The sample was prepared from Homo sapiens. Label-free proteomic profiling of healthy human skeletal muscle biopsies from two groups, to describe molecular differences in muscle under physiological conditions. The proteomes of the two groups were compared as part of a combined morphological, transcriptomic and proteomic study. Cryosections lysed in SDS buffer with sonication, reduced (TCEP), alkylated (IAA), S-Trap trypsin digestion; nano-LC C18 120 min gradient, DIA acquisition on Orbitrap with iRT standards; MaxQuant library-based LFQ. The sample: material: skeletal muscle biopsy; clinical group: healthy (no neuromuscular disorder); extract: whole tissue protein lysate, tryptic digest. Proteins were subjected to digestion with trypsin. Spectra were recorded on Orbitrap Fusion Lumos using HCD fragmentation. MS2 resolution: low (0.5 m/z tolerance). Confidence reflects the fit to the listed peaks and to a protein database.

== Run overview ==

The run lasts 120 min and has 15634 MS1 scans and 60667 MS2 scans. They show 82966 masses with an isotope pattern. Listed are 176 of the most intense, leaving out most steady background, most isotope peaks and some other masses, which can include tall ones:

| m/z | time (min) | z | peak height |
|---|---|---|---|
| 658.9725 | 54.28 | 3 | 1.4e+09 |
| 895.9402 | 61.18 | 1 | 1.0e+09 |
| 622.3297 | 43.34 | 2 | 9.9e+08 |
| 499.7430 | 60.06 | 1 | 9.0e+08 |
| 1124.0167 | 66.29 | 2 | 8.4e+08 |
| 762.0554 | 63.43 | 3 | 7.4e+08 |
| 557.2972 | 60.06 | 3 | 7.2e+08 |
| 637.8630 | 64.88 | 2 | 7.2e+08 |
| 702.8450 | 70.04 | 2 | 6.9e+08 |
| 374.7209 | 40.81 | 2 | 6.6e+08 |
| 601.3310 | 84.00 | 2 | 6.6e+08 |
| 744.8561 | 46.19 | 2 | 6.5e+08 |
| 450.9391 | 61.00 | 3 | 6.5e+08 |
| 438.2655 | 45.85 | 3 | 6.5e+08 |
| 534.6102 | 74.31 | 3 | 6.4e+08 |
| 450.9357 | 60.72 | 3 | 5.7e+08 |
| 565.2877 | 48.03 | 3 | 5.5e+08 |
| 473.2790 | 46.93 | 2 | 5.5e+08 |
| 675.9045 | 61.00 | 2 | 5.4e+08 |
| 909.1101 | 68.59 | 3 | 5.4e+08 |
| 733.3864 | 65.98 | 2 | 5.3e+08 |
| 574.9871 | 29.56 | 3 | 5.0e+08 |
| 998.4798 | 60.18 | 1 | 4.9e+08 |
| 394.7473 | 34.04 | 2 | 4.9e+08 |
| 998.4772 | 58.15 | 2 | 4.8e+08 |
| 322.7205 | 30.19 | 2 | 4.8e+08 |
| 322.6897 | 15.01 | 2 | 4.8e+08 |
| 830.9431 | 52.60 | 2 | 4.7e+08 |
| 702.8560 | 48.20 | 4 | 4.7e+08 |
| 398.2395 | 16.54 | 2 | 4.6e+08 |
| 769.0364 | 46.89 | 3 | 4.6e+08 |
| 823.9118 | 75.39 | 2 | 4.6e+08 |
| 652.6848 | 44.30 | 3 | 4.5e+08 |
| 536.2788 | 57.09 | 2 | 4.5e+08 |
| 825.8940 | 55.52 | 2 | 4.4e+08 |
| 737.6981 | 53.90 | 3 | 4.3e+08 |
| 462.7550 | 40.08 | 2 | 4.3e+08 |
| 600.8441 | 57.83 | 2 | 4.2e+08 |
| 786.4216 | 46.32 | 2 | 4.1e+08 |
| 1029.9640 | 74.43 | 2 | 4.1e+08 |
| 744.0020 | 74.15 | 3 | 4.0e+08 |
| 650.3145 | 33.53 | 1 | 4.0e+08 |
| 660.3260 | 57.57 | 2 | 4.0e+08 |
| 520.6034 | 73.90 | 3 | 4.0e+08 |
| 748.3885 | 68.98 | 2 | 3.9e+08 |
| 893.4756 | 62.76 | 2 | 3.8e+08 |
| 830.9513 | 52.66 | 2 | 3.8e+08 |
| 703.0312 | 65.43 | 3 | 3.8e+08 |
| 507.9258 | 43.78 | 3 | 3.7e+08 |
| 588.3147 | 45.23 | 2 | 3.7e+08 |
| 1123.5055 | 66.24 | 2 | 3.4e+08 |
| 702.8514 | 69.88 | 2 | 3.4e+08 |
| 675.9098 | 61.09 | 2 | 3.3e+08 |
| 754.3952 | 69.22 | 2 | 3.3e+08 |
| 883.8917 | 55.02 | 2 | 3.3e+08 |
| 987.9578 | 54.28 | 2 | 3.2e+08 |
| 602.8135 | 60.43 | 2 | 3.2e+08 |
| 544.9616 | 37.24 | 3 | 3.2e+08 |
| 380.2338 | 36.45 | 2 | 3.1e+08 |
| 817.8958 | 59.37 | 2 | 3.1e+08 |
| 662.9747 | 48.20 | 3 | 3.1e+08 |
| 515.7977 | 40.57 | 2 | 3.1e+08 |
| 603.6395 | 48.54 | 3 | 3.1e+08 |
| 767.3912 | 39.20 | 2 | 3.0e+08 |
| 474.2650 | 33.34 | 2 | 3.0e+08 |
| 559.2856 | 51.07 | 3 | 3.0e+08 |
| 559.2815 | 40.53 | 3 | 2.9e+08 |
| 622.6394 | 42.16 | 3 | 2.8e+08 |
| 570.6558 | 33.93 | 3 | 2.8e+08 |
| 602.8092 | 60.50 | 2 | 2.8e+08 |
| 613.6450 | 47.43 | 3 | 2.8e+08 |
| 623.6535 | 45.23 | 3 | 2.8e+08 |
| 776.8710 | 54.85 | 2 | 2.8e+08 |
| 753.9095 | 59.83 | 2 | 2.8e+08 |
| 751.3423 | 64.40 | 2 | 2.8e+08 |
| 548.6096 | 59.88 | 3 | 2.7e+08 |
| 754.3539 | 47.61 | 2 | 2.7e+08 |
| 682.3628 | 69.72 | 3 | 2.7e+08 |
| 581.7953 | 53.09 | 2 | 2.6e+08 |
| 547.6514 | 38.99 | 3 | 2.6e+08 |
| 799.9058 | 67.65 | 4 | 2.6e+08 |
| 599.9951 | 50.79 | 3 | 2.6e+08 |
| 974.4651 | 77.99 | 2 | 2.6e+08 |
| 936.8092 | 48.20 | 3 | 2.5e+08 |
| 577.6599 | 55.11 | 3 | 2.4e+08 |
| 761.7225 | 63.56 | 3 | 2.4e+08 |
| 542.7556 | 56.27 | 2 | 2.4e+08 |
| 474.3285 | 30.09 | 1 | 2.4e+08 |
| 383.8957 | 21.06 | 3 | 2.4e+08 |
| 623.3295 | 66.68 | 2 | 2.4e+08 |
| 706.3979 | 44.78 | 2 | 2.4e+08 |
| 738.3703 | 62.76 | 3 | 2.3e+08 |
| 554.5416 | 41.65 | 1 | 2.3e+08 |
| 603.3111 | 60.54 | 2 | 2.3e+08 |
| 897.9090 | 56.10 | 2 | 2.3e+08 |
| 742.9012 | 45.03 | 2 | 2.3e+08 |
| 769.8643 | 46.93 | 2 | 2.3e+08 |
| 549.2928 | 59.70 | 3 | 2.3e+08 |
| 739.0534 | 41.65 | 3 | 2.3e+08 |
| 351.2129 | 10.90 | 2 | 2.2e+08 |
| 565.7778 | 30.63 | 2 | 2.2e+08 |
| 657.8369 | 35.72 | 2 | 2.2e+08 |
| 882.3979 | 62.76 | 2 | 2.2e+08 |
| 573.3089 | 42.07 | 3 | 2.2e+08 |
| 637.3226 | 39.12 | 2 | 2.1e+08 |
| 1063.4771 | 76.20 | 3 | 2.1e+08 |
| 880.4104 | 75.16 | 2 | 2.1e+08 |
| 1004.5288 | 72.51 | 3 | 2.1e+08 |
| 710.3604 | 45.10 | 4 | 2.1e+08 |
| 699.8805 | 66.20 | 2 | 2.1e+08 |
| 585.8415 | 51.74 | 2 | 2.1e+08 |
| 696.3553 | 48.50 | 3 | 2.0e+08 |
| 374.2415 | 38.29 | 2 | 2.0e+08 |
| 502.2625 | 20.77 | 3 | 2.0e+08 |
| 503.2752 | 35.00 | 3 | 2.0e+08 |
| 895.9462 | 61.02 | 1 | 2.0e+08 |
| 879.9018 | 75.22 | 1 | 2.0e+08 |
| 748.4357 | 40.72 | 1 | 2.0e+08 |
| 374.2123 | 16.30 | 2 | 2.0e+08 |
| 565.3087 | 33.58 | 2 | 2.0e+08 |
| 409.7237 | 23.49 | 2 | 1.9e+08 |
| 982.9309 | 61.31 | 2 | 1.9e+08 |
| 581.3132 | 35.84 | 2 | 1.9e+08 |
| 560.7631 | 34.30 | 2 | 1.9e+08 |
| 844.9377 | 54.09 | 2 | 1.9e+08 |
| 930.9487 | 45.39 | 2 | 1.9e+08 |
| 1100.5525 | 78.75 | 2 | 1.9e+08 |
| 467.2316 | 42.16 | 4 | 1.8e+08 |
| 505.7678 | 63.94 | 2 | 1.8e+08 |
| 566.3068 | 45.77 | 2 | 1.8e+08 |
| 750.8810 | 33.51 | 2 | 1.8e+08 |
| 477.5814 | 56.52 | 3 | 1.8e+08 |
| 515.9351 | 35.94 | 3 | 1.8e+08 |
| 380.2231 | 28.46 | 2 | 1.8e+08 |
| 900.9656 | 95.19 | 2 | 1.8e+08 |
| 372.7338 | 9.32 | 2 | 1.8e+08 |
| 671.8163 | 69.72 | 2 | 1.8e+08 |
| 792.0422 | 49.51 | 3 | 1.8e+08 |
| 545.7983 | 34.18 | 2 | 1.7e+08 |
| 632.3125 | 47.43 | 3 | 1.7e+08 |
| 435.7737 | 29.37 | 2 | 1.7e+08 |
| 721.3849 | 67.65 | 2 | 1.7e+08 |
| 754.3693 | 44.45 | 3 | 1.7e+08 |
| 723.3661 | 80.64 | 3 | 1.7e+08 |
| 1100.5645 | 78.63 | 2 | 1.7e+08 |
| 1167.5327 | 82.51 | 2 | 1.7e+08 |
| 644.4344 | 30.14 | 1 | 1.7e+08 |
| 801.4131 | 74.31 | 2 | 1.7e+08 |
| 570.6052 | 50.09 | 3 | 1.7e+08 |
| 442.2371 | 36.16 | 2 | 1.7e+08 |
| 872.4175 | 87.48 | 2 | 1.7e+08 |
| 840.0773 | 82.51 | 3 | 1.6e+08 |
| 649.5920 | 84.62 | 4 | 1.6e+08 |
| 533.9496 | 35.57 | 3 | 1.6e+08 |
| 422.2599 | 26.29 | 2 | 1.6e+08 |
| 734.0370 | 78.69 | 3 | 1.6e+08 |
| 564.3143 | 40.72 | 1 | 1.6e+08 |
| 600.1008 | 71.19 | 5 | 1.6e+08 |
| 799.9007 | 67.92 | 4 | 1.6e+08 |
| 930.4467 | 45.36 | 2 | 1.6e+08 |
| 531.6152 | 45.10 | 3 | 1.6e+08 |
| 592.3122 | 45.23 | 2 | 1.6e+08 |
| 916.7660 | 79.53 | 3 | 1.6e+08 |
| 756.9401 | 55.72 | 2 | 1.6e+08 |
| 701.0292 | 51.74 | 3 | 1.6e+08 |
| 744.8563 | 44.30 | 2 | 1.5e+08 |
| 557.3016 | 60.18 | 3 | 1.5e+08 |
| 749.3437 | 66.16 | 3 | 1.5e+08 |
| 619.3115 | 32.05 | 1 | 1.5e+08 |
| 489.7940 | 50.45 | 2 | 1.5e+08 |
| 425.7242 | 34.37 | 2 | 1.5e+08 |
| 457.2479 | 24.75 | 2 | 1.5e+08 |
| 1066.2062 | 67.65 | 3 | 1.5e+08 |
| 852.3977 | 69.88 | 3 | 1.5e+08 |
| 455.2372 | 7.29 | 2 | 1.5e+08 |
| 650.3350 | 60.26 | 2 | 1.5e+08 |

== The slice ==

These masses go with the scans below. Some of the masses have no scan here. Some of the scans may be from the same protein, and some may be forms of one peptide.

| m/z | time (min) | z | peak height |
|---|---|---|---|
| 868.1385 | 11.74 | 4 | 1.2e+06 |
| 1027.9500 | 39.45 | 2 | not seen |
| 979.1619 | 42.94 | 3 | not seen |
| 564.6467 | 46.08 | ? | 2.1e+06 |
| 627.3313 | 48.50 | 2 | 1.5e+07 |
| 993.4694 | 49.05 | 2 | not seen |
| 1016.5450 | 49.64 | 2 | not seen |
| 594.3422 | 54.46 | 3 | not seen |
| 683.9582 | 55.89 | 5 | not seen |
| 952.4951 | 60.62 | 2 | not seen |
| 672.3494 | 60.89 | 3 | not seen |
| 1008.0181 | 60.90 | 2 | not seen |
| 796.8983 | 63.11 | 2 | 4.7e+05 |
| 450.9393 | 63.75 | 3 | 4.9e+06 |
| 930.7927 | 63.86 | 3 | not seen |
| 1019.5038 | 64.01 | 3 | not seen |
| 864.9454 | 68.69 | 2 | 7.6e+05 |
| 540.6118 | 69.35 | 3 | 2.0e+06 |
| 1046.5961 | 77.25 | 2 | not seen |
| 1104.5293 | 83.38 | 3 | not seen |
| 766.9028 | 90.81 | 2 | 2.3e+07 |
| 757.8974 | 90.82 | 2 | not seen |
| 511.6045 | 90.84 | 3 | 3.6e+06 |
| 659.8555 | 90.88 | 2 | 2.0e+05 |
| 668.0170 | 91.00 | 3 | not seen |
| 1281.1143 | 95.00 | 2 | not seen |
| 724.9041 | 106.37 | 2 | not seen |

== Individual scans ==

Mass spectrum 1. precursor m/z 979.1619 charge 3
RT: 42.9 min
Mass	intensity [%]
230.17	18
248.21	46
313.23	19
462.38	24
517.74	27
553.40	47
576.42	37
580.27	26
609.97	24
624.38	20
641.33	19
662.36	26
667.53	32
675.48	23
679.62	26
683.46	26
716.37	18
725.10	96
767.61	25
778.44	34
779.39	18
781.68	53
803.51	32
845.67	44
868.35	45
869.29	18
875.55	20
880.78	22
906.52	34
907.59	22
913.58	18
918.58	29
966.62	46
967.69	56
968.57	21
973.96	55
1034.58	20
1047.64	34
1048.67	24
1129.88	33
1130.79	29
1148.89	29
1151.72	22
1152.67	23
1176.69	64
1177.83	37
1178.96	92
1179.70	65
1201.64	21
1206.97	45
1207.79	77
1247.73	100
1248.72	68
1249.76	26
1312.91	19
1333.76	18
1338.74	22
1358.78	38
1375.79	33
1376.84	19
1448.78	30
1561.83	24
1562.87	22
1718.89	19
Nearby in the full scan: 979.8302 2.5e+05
Suggested sequence: KALQEAHQQALDDLQAEEDKVNSLNK
Est. probability: 0.99
Source protein: Myosin-3 (MYH3, P11055)
Peak identities: b3 = 313.23, b9++ = 517.74, b10++ = 553.40, b11++ = 609.97, b6 = 641.33, b12++ = 667.53, b13++ = 725.10, b7 = 778.44, b7 isotope = 779.39, b14++ = 781.68, b15++ = 845.67, b16++ = 880.78, b8 = 906.52, b8 isotope = 907.59, b9 = 1034.58, b11-NH3 = 1201.64, b12 = 1333.76, b13 = 1448.78, b14 = 1561.83, b14 isotope = 1562.87

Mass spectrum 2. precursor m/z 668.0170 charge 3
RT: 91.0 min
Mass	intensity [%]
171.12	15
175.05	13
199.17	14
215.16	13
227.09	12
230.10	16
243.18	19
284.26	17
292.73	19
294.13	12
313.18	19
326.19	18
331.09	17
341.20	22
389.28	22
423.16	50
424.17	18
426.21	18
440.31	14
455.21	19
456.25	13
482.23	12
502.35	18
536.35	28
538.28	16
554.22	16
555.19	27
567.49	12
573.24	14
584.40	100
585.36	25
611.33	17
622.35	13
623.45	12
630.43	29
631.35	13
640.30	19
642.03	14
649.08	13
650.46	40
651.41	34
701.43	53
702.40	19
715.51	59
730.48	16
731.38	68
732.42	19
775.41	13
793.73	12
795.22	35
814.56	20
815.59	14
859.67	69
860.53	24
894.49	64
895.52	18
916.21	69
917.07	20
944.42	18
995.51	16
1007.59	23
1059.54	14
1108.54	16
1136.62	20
Suggested sequence: DNTLEPPVELYFPAQLR
Est. probability: 0.99
Source protein: Muscular LMNA-interacting protein (MLIP, Q5VWP3)
Peak identities: y1 = 175.05, b2 = 230.10, y5++ = 292.73, b3 = 331.09, b4-H2O = 426.21, b5-H2O or b10++ = 555.19, b5 = 573.24, y5 = 584.40, y5 isotope = 585.36, y12++ = 715.51, y6 = 731.38, y6 isotope = 732.42, y7 = 894.49, y7 isotope = 895.52, b9 = 995.51, y8 = 1007.59, b10 = 1108.54, y9 = 1136.62

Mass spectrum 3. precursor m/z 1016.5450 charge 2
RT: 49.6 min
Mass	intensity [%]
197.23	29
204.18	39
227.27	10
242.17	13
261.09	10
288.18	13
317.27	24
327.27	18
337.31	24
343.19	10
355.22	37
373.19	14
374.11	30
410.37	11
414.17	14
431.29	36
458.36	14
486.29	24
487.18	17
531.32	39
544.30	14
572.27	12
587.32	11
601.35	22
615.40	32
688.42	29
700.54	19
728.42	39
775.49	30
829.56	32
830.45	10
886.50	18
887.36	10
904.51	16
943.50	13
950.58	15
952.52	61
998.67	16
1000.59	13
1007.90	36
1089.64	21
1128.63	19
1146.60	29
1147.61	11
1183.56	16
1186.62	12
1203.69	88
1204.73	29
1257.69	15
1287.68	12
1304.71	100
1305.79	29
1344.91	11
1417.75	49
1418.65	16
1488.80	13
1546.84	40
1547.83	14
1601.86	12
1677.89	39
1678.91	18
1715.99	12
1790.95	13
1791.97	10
Suggested sequence: KLIMELTGGGQESSGLNLGK
Est. probability: 0.99
Source protein: Myozenin-1 (MYOZ1, Q9NP98)
Peak identities: y2 = 204.18, b2 = 242.17, y3 = 317.27, a3 = 327.27, b3-H2O = 337.31, b3 = 355.22, y4 = 431.29, a4 = 458.36, b4 = 486.29, y5 = 544.30, a5 = 587.32, y6 = 601.35, b5 = 615.40, y7 = 688.42, a6 or y15-H2O++ = 700.54, b6 = 728.42, y8 = 775.49, b7 = 829.56, b7 isotope = 830.45, b8 = 886.50, b8 isotope = 887.36, y9 = 904.51, y19++ = 952.52, b10 = 1000.59, precursor-H2O++ = 1007.90, y11 = 1089.64, b11 = 1128.63, y12 = 1146.60, y12 isotope = 1147.61, y13-NH3 = 1186.62, y13 = 1203.69, y13 isotope = 1204.73, b12 = 1257.69, y14-NH3 = 1287.68, y14 = 1304.71, y14 isotope = 1305.79, y15 = 1417.75, y15 isotope = 1418.65, b15 = 1488.80, y16 = 1546.84, y16 isotope = 1547.83, b16 = 1601.86, y17 = 1677.89, y17 isotope = 1678.91, b17 = 1715.99, y18 = 1790.95, y18 isotope = 1791.97

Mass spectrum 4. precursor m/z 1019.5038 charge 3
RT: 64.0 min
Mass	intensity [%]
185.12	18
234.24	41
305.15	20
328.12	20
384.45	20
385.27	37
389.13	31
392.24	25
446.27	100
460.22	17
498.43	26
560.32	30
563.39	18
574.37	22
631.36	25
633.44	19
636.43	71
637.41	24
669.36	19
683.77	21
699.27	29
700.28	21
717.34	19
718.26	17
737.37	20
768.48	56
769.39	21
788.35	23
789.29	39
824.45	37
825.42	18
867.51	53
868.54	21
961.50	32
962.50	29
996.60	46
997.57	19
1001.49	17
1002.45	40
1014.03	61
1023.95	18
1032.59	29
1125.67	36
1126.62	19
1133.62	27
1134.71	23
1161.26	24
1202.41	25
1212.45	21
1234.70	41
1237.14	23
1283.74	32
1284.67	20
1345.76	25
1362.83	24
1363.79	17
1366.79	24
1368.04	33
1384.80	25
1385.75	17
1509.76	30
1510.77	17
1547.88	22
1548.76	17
Suggested sequence: RLDVGGAVVEESATYFQTTAHSTPFSASK
Est. probability: 0.99
Source protein: Muscular LMNA-interacting protein (MLIP, Q5VWP3)
Peak identities: y2 = 234.24, y3 = 305.15, b3 = 385.27, y4 = 392.24, b11++ = 563.39, y6 = 636.43, y6 isotope = 637.41, b7 = 669.36, y7 = 737.37, b8 = 768.48, b8 isotope = 769.39, y8 = 824.45, y8 isotope = 825.42, b9 = 867.51, b9 isotope = 868.54, y9 = 961.50, b10 = 996.60, b10 isotope = 997.57, y10 = 1032.59, b11 = 1125.67, b11 isotope = 1126.62, y11 = 1133.62, y11 isotope = 1134.71, y12 = 1234.70, b13 = 1283.74, b13 isotope = 1284.67, y13-NH3 = 1345.76, y13 = 1362.83, y13 isotope = 1363.79, b14-H2O = 1366.79, b14 = 1384.80, b14 isotope = 1385.75, y14 = 1509.76, y14 isotope = 1510.77, b15 = 1547.88, b15 isotope = 1548.76

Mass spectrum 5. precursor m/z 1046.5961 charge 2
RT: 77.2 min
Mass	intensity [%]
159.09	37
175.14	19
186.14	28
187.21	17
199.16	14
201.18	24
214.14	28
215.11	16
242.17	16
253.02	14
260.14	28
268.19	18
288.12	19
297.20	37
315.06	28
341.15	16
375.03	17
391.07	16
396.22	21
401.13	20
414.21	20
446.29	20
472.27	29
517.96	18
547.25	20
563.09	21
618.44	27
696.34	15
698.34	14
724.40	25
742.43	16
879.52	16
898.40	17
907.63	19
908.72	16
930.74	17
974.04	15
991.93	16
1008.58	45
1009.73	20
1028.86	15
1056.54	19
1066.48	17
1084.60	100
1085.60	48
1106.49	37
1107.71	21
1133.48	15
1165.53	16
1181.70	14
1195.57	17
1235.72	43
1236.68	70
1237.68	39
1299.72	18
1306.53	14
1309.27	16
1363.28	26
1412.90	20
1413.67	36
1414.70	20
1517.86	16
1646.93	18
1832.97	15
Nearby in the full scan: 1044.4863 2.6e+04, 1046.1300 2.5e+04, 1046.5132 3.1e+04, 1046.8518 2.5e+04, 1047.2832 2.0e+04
Suggested sequence: LRLDVSITGEPPPVATWLK
Est. probability: 0.90
Source protein: Myosin-binding protein C, fast-type (MYBPC2, Q14324)
Peak identities: immonium W = 159.09, a2 or y2-H2O = 242.17, b2-NH3 = 253.02, y2 = 260.14, y3 = 446.29, y4 = 547.25, y5 = 618.44, b8 = 898.40, y9 = 1008.58, y9 isotope = 1009.73, b10 = 1084.60, b10 isotope = 1085.60, b11 = 1181.70, a15 = 1517.86, b16 = 1646.93, b17 = 1832.97

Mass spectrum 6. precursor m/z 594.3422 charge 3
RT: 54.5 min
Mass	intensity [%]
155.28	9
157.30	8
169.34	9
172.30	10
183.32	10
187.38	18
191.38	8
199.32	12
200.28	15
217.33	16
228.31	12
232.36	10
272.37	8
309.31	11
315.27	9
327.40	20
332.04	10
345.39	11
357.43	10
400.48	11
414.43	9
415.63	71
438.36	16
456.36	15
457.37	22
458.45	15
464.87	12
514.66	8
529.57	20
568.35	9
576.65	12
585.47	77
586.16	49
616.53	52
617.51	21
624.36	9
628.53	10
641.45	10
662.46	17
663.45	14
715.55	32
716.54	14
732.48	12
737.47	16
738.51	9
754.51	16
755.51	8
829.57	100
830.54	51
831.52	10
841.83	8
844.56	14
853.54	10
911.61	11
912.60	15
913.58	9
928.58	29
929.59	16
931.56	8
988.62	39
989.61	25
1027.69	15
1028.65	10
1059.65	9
Suggested sequence: VGEQLNLVVPFQGKPR
Est. probability: 0.99
Source protein: Myosin-binding protein C, fast-type (MYBPC2, Q14324)
Peak identities: y2 = 272.37, y3 = 400.48, b4 = 414.43, y7++ = 415.63, y4 = 457.37, y8++ = 464.87, y9++ = 514.66, y5 = 585.47, b6-NH3 = 624.36, b6 = 641.45, y6 = 732.48, b7-NH3 = 737.47, b7-NH3 isotope = 738.51, b7 = 754.51, y7 = 829.57, y7 isotope = 830.54, y15++ = 841.83, b8 = 853.54, y8-NH3 = 911.61, y8 = 928.58, y8 isotope = 929.59, y9 = 1027.69, y9 isotope = 1028.65

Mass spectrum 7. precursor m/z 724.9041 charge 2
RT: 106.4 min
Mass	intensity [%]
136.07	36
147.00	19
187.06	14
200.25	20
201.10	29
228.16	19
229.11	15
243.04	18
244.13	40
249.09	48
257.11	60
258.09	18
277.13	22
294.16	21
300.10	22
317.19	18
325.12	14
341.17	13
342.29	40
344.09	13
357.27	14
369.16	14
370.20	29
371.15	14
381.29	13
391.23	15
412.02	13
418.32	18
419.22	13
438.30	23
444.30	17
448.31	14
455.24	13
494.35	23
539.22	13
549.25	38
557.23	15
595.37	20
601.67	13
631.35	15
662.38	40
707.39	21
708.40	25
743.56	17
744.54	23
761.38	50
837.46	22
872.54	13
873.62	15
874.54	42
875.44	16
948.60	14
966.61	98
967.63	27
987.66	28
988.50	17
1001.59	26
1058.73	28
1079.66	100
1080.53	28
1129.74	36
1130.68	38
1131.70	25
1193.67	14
Suggested sequence: AANLIEELTSIFK
Est. probability: 0.99
Source protein: Palladin (PALLD, Q8WX93)
Peak identities: y1 = 147.00, b3 = 257.11, y2-NH3 = 277.13, y2 = 294.16, b4 = 370.20, a5 = 455.24, y4 = 494.35, y5 = 595.37, y6 = 708.40, y7 = 837.46, y8 = 966.61, y8 isotope = 967.63, y9 = 1079.66, y9 isotope = 1080.53

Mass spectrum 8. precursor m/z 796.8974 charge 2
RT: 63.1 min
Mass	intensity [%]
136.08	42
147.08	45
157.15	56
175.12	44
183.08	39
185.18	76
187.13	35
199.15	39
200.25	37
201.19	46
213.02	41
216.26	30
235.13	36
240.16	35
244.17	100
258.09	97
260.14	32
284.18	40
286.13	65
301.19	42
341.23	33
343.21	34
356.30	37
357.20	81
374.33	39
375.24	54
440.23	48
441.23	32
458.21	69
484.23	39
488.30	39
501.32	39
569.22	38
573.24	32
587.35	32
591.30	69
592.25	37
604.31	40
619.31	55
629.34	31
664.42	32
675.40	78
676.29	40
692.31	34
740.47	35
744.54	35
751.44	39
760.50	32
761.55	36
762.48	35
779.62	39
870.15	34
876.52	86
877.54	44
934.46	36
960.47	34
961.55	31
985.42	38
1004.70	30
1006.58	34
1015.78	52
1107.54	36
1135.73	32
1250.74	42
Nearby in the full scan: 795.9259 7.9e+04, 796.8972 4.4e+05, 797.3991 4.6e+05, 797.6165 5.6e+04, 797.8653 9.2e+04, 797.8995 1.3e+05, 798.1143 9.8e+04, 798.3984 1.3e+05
Suggested sequence: unassigned

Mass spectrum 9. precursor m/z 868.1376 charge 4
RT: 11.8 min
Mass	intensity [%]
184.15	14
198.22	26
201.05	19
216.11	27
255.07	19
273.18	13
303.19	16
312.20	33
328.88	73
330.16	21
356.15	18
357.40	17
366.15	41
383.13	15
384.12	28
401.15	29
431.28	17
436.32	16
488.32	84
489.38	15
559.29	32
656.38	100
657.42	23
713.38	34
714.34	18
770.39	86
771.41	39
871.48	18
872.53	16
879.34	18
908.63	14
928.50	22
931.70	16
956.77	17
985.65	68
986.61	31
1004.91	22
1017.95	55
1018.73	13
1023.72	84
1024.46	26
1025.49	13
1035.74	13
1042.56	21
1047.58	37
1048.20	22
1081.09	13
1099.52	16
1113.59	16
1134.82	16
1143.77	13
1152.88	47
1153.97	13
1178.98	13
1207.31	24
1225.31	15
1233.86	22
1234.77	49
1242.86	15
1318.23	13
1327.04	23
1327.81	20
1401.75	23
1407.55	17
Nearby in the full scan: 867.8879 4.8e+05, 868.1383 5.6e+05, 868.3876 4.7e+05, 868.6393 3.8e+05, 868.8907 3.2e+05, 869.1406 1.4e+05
Suggested sequence: GGSQAGGSGSAGQYGSDQQHHLGSGSGAGGTGGPAGQAGR with an M+1 precursor
Est. probability: 0.35
Other candidates: GGSQAGGSGSAGQYGSDQ(deam)QHHLGSGSGAGGTGGPAGQAGR [0.25]; GGSQAGGSGSAGQYGSDQQ(deam)HHLGSGSGAGGTGGPAGQAGR [0.25]
Source protein: Myozenin-1 (MYOZ1, Q9NP98)
Peak identities, assuming the first: b3-H2O = 184.15, y4++ = 216.11, y3 = 303.19, b4-H2O = 312.20, y7++ = 328.88, b4 = 330.16, b5-H2O = 383.13, b5-NH3 = 384.12, b5 = 401.15, y4 = 431.28, y10++ = 436.32, y5 = 488.32, y5 isotope = 489.38, y6 = 559.29, y7 = 656.38, y7 isotope = 657.42, y8 = 713.38, y8 isotope = 714.34, y9 = 770.39, y9 isotope = 771.41, y10 = 871.48, y11 = 928.50, y32+++ = 956.77, y12 or y33+++ = 985.65, y36+++ = 1047.58, y14 = 1113.59, y26++ = 1152.88, b26++ = 1178.98, b27++ = 1207.31, b28++ = 1242.86, y29++ = 1327.04, y18 = 1401.75, b17-NH3 or b33++ = 1407.55

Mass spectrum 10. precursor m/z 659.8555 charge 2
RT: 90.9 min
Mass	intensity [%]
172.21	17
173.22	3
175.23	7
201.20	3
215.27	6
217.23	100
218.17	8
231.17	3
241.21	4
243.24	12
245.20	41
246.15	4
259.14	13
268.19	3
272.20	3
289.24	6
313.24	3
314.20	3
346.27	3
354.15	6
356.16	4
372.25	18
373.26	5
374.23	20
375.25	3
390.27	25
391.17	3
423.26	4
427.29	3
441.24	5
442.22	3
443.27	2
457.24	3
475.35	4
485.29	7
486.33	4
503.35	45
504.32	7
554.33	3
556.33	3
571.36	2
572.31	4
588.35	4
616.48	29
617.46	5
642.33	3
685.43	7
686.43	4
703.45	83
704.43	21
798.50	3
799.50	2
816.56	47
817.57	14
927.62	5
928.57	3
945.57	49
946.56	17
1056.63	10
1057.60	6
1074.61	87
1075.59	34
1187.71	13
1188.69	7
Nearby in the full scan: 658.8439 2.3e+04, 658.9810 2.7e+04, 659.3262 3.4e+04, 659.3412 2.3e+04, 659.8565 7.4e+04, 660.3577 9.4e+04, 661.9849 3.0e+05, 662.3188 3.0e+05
Suggested sequence: MLEELSLLTNR
Est. probability: 0.99
Source protein: Myozenin-1 (MYOZ1, Q9NP98)
Peak identities: y1 = 175.23, a2 = 217.23, b2 = 245.20, y2-NH3 = 272.20, y2 = 289.24, a3 = 346.27, b3-H2O = 356.16, y3-H2O = 372.25, b3 = 374.23, b3 isotope = 375.25, y3 = 390.27, y3 isotope = 391.17, a4 = 475.35, b4-H2O = 485.29, y4 = 503.35, y4 isotope = 504.32, a5 = 588.35, y5 = 616.48, y5 isotope = 617.46, y6 = 703.45, y6 isotope = 704.43, y7 = 816.56, y7 isotope = 817.57, y8-H2O = 927.62, y8 = 945.57, y8 isotope = 946.56, y9-H2O = 1056.63, y9 = 1074.61, y9 isotope = 1075.59, y10 = 1187.71, y10 isotope = 1188.69

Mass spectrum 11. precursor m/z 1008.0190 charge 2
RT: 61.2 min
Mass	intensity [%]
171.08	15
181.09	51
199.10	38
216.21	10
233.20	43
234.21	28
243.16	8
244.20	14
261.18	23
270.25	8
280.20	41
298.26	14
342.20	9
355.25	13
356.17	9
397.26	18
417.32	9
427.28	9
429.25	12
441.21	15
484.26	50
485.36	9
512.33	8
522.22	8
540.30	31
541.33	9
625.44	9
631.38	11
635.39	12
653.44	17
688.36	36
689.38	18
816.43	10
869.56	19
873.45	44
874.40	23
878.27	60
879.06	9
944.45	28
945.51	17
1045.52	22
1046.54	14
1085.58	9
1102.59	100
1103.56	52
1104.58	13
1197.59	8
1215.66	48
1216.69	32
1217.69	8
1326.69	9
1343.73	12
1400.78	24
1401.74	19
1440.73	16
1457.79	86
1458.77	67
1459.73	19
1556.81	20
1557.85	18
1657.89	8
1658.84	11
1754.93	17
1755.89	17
Suggested sequence: FLPTVGGQLGTAGQGFSYSK
Est. probability: 0.99
Source protein: Myozenin-1 (MYOZ1, Q9NP98)
Peak identities: y2-H2O = 216.21, a2 = 233.20, y2 = 234.21, b2-H2O = 243.16, b2-NH3 = 244.20, b2 = 261.18, y3 = 397.26, b4-H2O = 441.21, y4 = 484.26, y4 isotope = 485.36, b5-H2O = 540.30, b5-H2O isotope = 541.33, y5 = 631.38, y6 = 688.36, y6 isotope = 689.38, y7 = 816.43, y8 = 873.45, y8 isotope = 874.40, y18++ = 878.27, y9 = 944.45, y9 isotope = 945.51, y10 = 1045.52, y10 isotope = 1046.54, y11-NH3 = 1085.58, y11 = 1102.59, y11 isotope = 1103.56, y12-H2O = 1197.59, y12 = 1215.66, y12 isotope = 1216.69, y13-NH3 = 1326.69, y13 = 1343.73, y14 = 1400.78, y14 isotope = 1401.74, y15-NH3 = 1440.73, y15 = 1457.79, y15 isotope = 1458.77, y16 = 1556.81, y16 isotope = 1557.85, y17 = 1657.89, y18 = 1754.93, y18 isotope = 1755.89

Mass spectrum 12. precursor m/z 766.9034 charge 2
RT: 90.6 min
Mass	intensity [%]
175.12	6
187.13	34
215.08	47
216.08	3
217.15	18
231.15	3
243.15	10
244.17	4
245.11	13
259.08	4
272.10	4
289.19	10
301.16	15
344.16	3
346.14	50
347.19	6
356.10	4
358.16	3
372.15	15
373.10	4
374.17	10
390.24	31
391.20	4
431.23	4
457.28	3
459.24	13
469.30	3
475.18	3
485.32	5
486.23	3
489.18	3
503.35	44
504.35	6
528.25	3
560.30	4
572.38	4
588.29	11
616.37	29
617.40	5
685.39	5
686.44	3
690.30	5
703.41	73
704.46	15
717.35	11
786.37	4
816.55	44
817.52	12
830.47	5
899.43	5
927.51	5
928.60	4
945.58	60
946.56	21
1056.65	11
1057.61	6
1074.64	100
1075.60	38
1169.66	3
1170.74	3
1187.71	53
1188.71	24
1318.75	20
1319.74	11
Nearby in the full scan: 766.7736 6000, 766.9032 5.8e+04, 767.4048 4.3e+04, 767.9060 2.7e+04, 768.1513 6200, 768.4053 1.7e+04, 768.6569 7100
Relative to scan 10, this peptide measures about 214.10 Da heavier. Recurring here: that scan's y3, y4, y5, y6, y7, y8, y9 and y10. Shifted by that mass: scan 10's b2 to 459.24 (b4 here), b3 to 588.29 (b5 here).
Suggested sequence: DVMLEELSLLTNR
Est. probability: 0.99
Source protein: Myozenin-1 (MYOZ1, Q9NP98)
Peak identities: y1 = 175.12, a2 = 187.13, b2 = 215.08, y2-NH3 = 272.10, y2 = 289.19, b3 = 346.14, y3-H2O = 372.15, y3-H2O isotope = 373.10, y3 = 390.24, y3 isotope = 391.20, a4 = 431.23, b4 = 459.24, y4-H2O = 485.32, y4 = 503.35, y4 isotope = 504.35, a5 = 560.30, b5 = 588.29, y5 = 616.37, y5 isotope = 617.40, y6-H2O = 685.39, y6 = 703.41, y6 isotope = 704.46, b6 = 717.35, y7 = 816.55, y7 isotope = 817.52, b7 = 830.47, b8-H2O = 899.43, y8-H2O = 927.51, y8 = 945.58, y8 isotope = 946.56, y9-H2O = 1056.65, y9 = 1074.64, y9 isotope = 1075.60, y10-H2O = 1169.66, y10-NH3 = 1170.74, y10 = 1187.71, y10 isotope = 1188.71, y11 = 1318.75, y11 isotope = 1319.74

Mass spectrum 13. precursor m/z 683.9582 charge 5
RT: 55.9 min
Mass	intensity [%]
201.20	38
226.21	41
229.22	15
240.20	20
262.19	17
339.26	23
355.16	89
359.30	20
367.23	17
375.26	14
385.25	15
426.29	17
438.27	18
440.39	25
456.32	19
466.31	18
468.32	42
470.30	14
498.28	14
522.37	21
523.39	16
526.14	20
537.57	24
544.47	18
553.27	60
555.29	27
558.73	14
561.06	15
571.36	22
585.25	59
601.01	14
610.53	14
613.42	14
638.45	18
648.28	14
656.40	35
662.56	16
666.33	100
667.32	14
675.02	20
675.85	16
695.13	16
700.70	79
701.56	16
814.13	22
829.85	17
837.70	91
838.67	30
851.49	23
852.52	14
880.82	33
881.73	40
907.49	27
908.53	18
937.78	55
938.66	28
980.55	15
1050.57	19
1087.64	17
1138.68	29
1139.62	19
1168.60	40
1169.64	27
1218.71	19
Suggested sequence: SSSLPHANLPTLVPQLSPSALHPHC(cam)GSGTLPSR
Est. probability: 0.90
Source protein: Muscular LMNA-interacting protein (MLIP, Q5VWP3)
Peak identities: y2 or b3 = 262.19, y3 = 359.30, b4 = 375.26, b11++ = 553.27, y5-H2O = 555.29, y16+++ = 558.73, y6-NH3 = 613.42, y20+++ = 700.70, y16++ = 837.70, y17++ = 880.82, b25+++ = 881.73, b9 = 907.49, b9 isotope = 908.53, y18++ = 937.78, b11-H2O = 1087.64, y11 = 1168.60, y11 isotope = 1169.64, b12 = 1218.71

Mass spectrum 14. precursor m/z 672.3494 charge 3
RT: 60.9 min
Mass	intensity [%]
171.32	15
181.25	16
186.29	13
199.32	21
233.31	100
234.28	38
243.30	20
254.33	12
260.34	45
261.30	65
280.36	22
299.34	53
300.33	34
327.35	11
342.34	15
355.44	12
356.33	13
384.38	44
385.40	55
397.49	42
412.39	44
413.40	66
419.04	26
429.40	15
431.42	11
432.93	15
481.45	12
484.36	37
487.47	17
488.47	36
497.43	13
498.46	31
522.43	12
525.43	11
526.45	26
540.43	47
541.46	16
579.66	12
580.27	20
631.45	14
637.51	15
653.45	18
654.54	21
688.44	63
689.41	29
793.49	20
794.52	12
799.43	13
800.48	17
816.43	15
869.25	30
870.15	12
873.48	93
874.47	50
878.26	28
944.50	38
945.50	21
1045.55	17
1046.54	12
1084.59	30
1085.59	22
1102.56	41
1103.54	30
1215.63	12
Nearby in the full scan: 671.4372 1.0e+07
Same neutral mass as scan 11, in a different charge state and at about the same time. Recurring here: scan 11's y6, y7, y8, y9, y10, y11, y12 and y18++.
Suggested sequence: FLPTVGGQLGTAGQGFSYSK
Est. probability: 0.99
Source protein: Myozenin-1 (MYOZ1, Q9NP98)
Peak identities: y3++ = 199.32, a2 = 233.31, y2 = 234.28, b2-H2O = 243.30, b2 = 261.30, y3 = 397.49, y4 = 484.36, b5-H2O = 540.43, b5-H2O isotope = 541.46, y5 = 631.45, b7-H2O = 654.54, y6 = 688.44, y6 isotope = 689.41, y7-NH3 = 799.43, b8 = 800.48, y7 = 816.43, y8 = 873.48, y8 isotope = 874.47, y18++ = 878.26, y9 = 944.50, y9 isotope = 945.50, y10 = 1045.55, y10 isotope = 1046.54, y11 = 1102.56, y11 isotope = 1103.54, y12 = 1215.63

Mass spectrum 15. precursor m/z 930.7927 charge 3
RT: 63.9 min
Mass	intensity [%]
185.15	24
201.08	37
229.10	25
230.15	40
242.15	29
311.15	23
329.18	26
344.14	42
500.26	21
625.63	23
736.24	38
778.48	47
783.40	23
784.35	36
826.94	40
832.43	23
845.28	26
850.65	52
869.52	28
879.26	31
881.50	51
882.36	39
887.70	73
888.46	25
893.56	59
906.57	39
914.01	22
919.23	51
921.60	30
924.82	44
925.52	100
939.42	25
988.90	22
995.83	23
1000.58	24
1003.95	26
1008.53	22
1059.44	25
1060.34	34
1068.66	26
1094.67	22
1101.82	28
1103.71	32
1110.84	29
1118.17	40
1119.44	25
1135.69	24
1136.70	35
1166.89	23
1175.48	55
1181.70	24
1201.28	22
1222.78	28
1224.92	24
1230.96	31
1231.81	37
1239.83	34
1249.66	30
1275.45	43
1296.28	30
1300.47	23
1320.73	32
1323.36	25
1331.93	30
Suggested sequence: no confident match

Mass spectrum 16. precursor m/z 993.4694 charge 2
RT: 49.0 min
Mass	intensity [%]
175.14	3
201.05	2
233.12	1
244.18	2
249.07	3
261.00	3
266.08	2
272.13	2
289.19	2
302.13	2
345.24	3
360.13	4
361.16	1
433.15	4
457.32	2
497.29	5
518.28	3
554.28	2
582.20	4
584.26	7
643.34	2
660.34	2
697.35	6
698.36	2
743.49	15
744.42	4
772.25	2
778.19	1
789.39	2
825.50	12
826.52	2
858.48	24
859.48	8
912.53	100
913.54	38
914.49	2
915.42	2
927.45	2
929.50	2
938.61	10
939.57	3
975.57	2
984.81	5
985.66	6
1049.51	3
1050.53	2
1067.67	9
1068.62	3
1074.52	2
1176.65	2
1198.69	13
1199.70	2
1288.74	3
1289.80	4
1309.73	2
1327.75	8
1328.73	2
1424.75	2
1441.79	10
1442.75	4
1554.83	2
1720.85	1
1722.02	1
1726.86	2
Suggested sequence: M(ox)EGDLN(deam)EIEIQLSHANR
Est. probability: 0.85
Source protein: Myosin-3 (MYH3, P11055)
Peak identities: y1 = 175.14, a2 = 249.07, y2 = 289.19, y3 = 360.13, y4 = 497.29, y5 = 584.26, y6 = 697.35, y6 isotope = 698.36, y7 = 825.50, y7 isotope = 826.52, y8 = 938.61, y8 isotope = 939.57, y9-H2O = 1049.51, y9 = 1067.67, y9 isotope = 1068.62, b11 = 1289.80, y11 = 1309.73

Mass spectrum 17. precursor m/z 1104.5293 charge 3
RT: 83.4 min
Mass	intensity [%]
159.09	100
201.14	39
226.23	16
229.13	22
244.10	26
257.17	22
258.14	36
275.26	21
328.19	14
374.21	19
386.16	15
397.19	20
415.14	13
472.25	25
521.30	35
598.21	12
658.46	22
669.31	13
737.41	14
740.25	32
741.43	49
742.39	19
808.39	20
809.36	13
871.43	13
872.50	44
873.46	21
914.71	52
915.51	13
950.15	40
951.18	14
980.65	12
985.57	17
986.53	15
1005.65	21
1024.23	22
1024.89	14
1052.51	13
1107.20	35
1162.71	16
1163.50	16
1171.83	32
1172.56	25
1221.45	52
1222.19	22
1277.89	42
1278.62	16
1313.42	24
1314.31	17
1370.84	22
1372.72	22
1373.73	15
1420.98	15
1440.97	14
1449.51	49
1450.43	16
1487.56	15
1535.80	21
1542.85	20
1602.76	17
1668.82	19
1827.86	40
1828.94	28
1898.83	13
Suggested sequence: EVWGTNALVEWQAPKDDGNSEIMGYFVQK
Est. probability: 0.99
Source protein: Myosin-binding protein C, fast-type (MYBPC2, Q14324)
Peak identities: immonium W = 159.09, a2 = 201.14, b2 = 229.13, y2-H2O = 257.17, y2-NH3 = 258.14, y2 = 275.26, y3 = 374.21, b3-H2O = 397.19, b3 = 415.14, b4 = 472.25, y4 = 521.30, y11++ = 658.46, b6-H2O = 669.31, y6 = 741.43, y6 isotope = 742.39, b8 = 871.43, y7 = 872.50, y7 isotope = 873.46, y16++ = 914.71, y17++ = 950.15, y8 = 985.57, y19++ = 1107.20, y20-H2O++ = 1162.71, y20++ = 1171.83, y21++ = 1221.45, y22++ = 1277.89, y23++ = 1313.42, y12 = 1372.72, y12 isotope = 1373.73, y25++ = 1420.98, y26++ = 1449.51, y13 = 1487.56, y14 = 1602.76, y16 = 1827.86, y16 isotope = 1828.94, y17 = 1898.83

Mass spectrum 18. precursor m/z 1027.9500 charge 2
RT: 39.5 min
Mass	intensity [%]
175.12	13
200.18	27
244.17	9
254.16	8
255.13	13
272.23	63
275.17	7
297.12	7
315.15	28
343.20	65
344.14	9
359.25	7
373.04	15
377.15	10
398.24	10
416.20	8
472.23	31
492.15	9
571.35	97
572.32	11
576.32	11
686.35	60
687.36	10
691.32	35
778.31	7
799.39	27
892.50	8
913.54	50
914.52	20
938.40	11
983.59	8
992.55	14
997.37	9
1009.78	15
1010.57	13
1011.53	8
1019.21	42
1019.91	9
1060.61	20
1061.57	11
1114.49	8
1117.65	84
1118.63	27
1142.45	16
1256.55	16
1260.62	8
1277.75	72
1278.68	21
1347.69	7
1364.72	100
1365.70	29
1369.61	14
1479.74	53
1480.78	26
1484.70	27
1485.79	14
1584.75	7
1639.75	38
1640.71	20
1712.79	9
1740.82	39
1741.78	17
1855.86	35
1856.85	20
Suggested sequence: AKDTC(cam)DSC(cam)GFNIDVEAPR
Est. probability: 0.99
Source protein: Myosin-binding protein C, fast-type (MYBPC2, Q14324)
Peak identities: y1 = 175.12, b2 = 200.18, y2-H2O = 254.16, y2-NH3 = 255.13, y2 = 272.23, b3-H2O = 297.12, b3 = 315.15, y3 = 343.20, b4-H2O = 398.24, b4 = 416.20, y4 = 472.23, y5 = 571.35, y5 isotope = 572.32, b5 = 576.32, y6 = 686.35, y6 isotope = 687.36, b6 = 691.32, b7 = 778.31, y7 = 799.39, b16++ = 892.50, y8 = 913.54, y8 isotope = 914.52, b8 = 938.40, y17-H2O++ = 983.59, y17++ = 992.55, precursor-H2O++ = 1019.21, y9 = 1060.61, y9 isotope = 1061.57, a10 = 1114.49, y10 = 1117.65, y10 isotope = 1118.63, b10 = 1142.45, b11 = 1256.55, y11-NH3 = 1260.62, y11 = 1277.75, y11 isotope = 1278.68, y12-NH3 = 1347.69, y12 = 1364.72, y12 isotope = 1365.70, b12 = 1369.61, y13 = 1479.74, y13 isotope = 1480.78, b13 = 1484.70, b13 isotope = 1485.79, y14 = 1639.75, y14 isotope = 1640.71, b15 = 1712.79, y15 = 1740.82, y15 isotope = 1741.78, y16 = 1855.86, y16 isotope = 1856.85

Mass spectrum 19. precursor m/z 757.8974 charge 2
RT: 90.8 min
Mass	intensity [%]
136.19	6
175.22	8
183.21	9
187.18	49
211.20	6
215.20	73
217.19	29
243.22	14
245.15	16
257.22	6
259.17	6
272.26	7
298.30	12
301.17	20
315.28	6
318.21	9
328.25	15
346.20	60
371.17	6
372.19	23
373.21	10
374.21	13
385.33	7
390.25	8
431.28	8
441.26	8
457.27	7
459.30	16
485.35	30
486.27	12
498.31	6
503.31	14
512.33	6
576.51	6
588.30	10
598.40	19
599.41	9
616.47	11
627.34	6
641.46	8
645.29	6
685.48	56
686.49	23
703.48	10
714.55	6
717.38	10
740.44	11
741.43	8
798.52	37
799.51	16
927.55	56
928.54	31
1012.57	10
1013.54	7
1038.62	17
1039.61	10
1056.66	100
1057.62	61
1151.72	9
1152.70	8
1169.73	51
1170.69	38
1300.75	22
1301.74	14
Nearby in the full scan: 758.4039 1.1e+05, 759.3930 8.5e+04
Against scan 12, the neutral mass is about 18.01 Da lighter. Shared peaks include scan 12's b3, b4, b5, b6, y1, y3, y4 and y5. Moved by the same mass: that scan's y6 to 685.48, y7 to 798.52, y8 to 927.55, y9 to 1056.66, y10 to 1169.73.
Suggested sequence: DVMLEELS(-h2o)LLTNR
Est. probability: 0.75
Other candidates: DVMLEELSLLT(-h2o)NR [0.10]
Source protein: Myozenin-1 (MYOZ1, Q9NP98)
Peak identities, assuming the first: y1 = 175.22, a2 = 187.18, b2 = 215.20, y2-NH3 = 272.26, a3 = 318.21, b3-H2O = 328.25, b3 = 346.20, y3-H2O = 372.19, y3 = 390.25, a4 = 431.28, b4-H2O = 441.26, b4 = 459.30, y4-H2O = 485.35, y4-H2O isotope = 486.27, y4 = 503.31, y10-H2O++ = 576.51, b5 = 588.30, y5-H2O = 598.40, y5 = 616.47, y6 = 685.48, y6 isotope = 686.49, b6 = 717.38, y7 = 798.52, y7 isotope = 799.51, y8 = 927.55, y8 isotope = 928.54, b9 = 1012.57, b9 isotope = 1013.54, y9-H2O = 1038.62, y9 = 1056.66, y9 isotope = 1057.62, y10-H2O = 1151.72, y10 = 1169.73, y10 isotope = 1170.69, y11 = 1300.75, y11 isotope = 1301.74

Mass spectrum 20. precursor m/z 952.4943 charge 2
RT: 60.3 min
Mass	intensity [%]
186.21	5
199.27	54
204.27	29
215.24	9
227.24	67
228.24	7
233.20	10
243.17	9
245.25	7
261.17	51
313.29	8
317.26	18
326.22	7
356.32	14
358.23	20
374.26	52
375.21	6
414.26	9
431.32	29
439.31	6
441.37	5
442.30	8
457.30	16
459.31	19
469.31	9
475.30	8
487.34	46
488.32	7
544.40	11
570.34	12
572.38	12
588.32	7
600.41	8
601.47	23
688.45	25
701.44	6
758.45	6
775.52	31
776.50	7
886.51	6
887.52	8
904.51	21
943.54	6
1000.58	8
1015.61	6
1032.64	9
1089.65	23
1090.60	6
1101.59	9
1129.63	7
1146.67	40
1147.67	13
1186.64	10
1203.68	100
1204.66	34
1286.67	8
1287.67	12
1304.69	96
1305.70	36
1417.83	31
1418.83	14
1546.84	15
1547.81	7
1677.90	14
Compared with scan 3, this peptide measures about 128.10 Da lighter. Shared peaks include scan 3's y9, y11, y12, y13, y14, y15, y16 and y17. Shifted by that mass: that scan's b3 to 227.24 (b2 here), b4 to 358.23 (b3 here), b5 to 487.34 (b4 here), b6 to 600.41 (b5 here), b7 to 701.44 (b6 here).
Suggested sequence: LIMELTGGGQESSGLNLGK
Est. probability: 0.99
Source protein: Myozenin-1 (MYOZ1, Q9NP98)
Peak identities: y2-H2O = 186.21, a2 = 199.27, y2 = 204.27, b2 = 227.24, y3 = 317.26, b3 = 358.23, y4-NH3 = 414.26, y4 = 431.32, a4 = 459.31, b4-H2O = 469.31, b4 = 487.34, b4 isotope = 488.32, y5 = 544.40, a5 = 572.38, b5 = 600.41, y6 = 601.47, y7 = 688.45, b6 = 701.44, y8 = 775.52, y8 isotope = 776.50, y9-H2O = 886.51, y9-NH3 = 887.52, y9 = 904.51, precursor-H2O++ = 943.54, b10 = 1000.58, y10-NH3 = 1015.61, y10 = 1032.64, y11 = 1089.65, y11 isotope = 1090.60, a11 = 1101.59, y12 = 1146.67, y12 isotope = 1147.67, y13-NH3 = 1186.64, y13 = 1203.68, y13 isotope = 1204.66, b13-NH3 or y14-H2O = 1286.67, y14-NH3 = 1287.67, y14 = 1304.69, y14 isotope = 1305.70, y15 = 1417.83, y15 isotope = 1418.83, y16 = 1546.84, y16 isotope = 1547.81, y17 = 1677.90

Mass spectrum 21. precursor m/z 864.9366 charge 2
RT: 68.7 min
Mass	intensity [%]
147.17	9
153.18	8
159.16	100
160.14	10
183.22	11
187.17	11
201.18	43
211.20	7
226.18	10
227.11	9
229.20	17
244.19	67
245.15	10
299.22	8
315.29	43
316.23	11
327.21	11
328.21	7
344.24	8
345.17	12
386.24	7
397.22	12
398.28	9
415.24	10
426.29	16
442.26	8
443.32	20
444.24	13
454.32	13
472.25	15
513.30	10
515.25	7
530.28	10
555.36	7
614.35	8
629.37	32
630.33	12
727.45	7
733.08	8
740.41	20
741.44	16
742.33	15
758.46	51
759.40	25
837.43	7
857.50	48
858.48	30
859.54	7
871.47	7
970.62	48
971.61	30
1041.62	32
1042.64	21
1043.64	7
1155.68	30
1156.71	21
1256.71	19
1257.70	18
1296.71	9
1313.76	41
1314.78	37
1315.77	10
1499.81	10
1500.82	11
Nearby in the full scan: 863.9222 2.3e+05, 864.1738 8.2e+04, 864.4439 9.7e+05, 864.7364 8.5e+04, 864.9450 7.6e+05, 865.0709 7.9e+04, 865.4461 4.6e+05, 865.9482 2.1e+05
Against scan 17, the neutral mass is about 1582.71 Da lighter. Recurring here: that scan's b2, b3 and b4.
Suggested sequence: EVWGTN(deam)ALVEWQAPK
Est. probability: 0.65
Other candidates: EVWGTNALVEWQ(deam)APK [0.25]
Source protein: Myosin-binding protein C, fast-type (MYBPC2, Q14324)
Peak identities, assuming the first: y1 = 147.17, immonium W = 159.16, a2 = 201.18, b2-H2O = 211.20, y2-H2O = 226.18, b2 = 229.20, y2 = 244.19, y3 = 315.29, b3-H2O = 397.22, b3 = 415.24, y4-NH3 = 426.29, y4 = 443.32, b4-H2O = 454.32, b4 = 472.25, b5-H2O = 555.36, y5 = 629.37, y5 isotope = 630.33, y6-H2O = 740.41, y6 = 758.46, b7 = 759.40, y7 = 857.50, y7 isotope = 858.48, y8 = 970.62, y9 = 1041.62, y9 isotope = 1042.64, y10 = 1156.71, y11 = 1257.70, y12-H2O = 1296.71, y12 = 1314.78, y12 isotope = 1315.77, y13 = 1500.82

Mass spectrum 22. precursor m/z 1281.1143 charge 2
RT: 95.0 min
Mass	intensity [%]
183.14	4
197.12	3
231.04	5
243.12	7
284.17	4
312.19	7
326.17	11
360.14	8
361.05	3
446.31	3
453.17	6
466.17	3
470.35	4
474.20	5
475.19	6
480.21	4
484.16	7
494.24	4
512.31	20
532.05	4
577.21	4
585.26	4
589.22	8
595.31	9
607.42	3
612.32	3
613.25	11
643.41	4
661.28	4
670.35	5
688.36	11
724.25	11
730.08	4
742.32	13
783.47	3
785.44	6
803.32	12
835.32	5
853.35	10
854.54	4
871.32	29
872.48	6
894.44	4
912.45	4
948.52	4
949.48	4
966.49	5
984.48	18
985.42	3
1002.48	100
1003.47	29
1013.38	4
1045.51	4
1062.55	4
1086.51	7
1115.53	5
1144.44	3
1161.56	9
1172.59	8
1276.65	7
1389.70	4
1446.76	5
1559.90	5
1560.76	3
Suggested sequence: LSSGEPVDYNVDIGIPLDGETEEL
Est. probability: 0.90
Source protein: Myozenin-1 (MYOZ1, Q9NP98)
Peak identities: b2-H2O = 183.14, y2-H2O = 243.12, a5 = 446.31, b5 = 474.20, b7 = 670.35, b8 = 785.44, b9 = 948.52, y9-H2O = 984.48, y9 = 1002.48, y9 isotope = 1003.47, b10-NH3 = 1045.51, b10 = 1062.55, y10 = 1115.53, b11-NH3 = 1144.44, b11 = 1161.56, y11 = 1172.59, b12 = 1276.65, b13 = 1389.70, b14 = 1446.76, b15 = 1559.90, b15 isotope = 1560.76

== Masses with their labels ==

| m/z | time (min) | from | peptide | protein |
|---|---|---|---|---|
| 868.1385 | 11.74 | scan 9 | GGSQAGGSGSAGQYGSDQQHHLGSGSGAGGTGGPAGQAGR with an M+1 precursor (modification uncertain) | MYOZ1 |
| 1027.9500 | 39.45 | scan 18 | AKDTC(cam)DSC(cam)GFNIDVEAPR | MYBPC2 |
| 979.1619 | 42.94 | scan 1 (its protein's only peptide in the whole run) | KALQEAHQQALDDLQAEEDKVNSLNK | MYH3 (rests on one peptide) |
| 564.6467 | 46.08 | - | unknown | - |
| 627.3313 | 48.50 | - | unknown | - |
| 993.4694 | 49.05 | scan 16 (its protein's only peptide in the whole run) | M(ox)EGDLN(deam)EIEIQLSHANR | MYH3 (rests on one peptide) |
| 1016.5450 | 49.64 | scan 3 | KLIMELTGGGQESSGLNLGK | MYOZ1 |
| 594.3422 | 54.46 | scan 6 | VGEQLNLVVPFQGKPR | MYBPC2 |
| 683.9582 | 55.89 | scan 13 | SSSLPHANLPTLVPQLSPSALHPHC(cam)GSGTLPSR | MLIP |
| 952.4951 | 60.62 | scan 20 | LIMELTGGGQESSGLNLGK | MYOZ1 |
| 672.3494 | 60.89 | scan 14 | FLPTVGGQLGTAGQGFSYSK | MYOZ1 |
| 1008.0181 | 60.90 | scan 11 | FLPTVGGQLGTAGQGFSYSK | MYOZ1 |
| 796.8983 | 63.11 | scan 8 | unknown | - |
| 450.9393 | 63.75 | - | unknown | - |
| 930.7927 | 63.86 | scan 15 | unknown | - |
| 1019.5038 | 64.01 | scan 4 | RLDVGGAVVEESATYFQTTAHSTPFSASK | MLIP |
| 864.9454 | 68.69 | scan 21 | EVWGTN(deam)ALVEWQAPK (site uncertain) | MYBPC2 |
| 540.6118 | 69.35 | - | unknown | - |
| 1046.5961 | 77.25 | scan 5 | LRLDVSITGEPPPVATWLK | MYBPC2 |
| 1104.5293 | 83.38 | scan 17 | EVWGTNALVEWQAPKDDGNSEIMGYFVQK | MYBPC2 |
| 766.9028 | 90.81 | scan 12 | DVMLEELSLLTNR | MYOZ1 |
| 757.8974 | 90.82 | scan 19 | DVMLEELS(-h2o)LLTNR (site uncertain) | MYOZ1 |
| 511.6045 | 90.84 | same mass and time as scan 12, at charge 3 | DVMLEELSLLTNR | MYOZ1 |
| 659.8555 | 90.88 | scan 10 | MLEELSLLTNR | MYOZ1 |
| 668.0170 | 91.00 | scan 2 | DNTLEPPVELYFPAQLR | MLIP |
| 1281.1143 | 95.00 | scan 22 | LSSGEPVDYNVDIGIPLDGETEEL | MYOZ1 |
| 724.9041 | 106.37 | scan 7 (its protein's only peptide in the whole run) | AANLIEELTSIFK | PALLD (rests on one peptide) |

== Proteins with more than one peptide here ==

- Scans 1 and 16: 2 peptides of Myosin-3 (MYH3, P11055). These scans cover residues 998-1023 and 1619-1635 of its 1940 residues.
- Scans 2, 4 and 13: 3 peptides of Muscular LMNA-interacting protein (MLIP, Q5VWP3). These scans cover residues 263-291, 659-691 and 777-793 of its 993 residues.
- Scans 3, 9, 10, 11, 12, 14, 19, 20 and 22: 7 peptides of Myozenin-1 (MYOZ1, Q9NP98). These scans cover residues 17-36, 43-55, 90-109, 114-153 and 276-299 of its 299 residues.
- Scans 5, 6, 17, 18 and 21: 5 peptides of Myosin-binding protein C, fast-type (MYBPC2, Q14324). These scans cover residues 140-157, 562-580, 854-869 and 943-971 of its 1141 residues.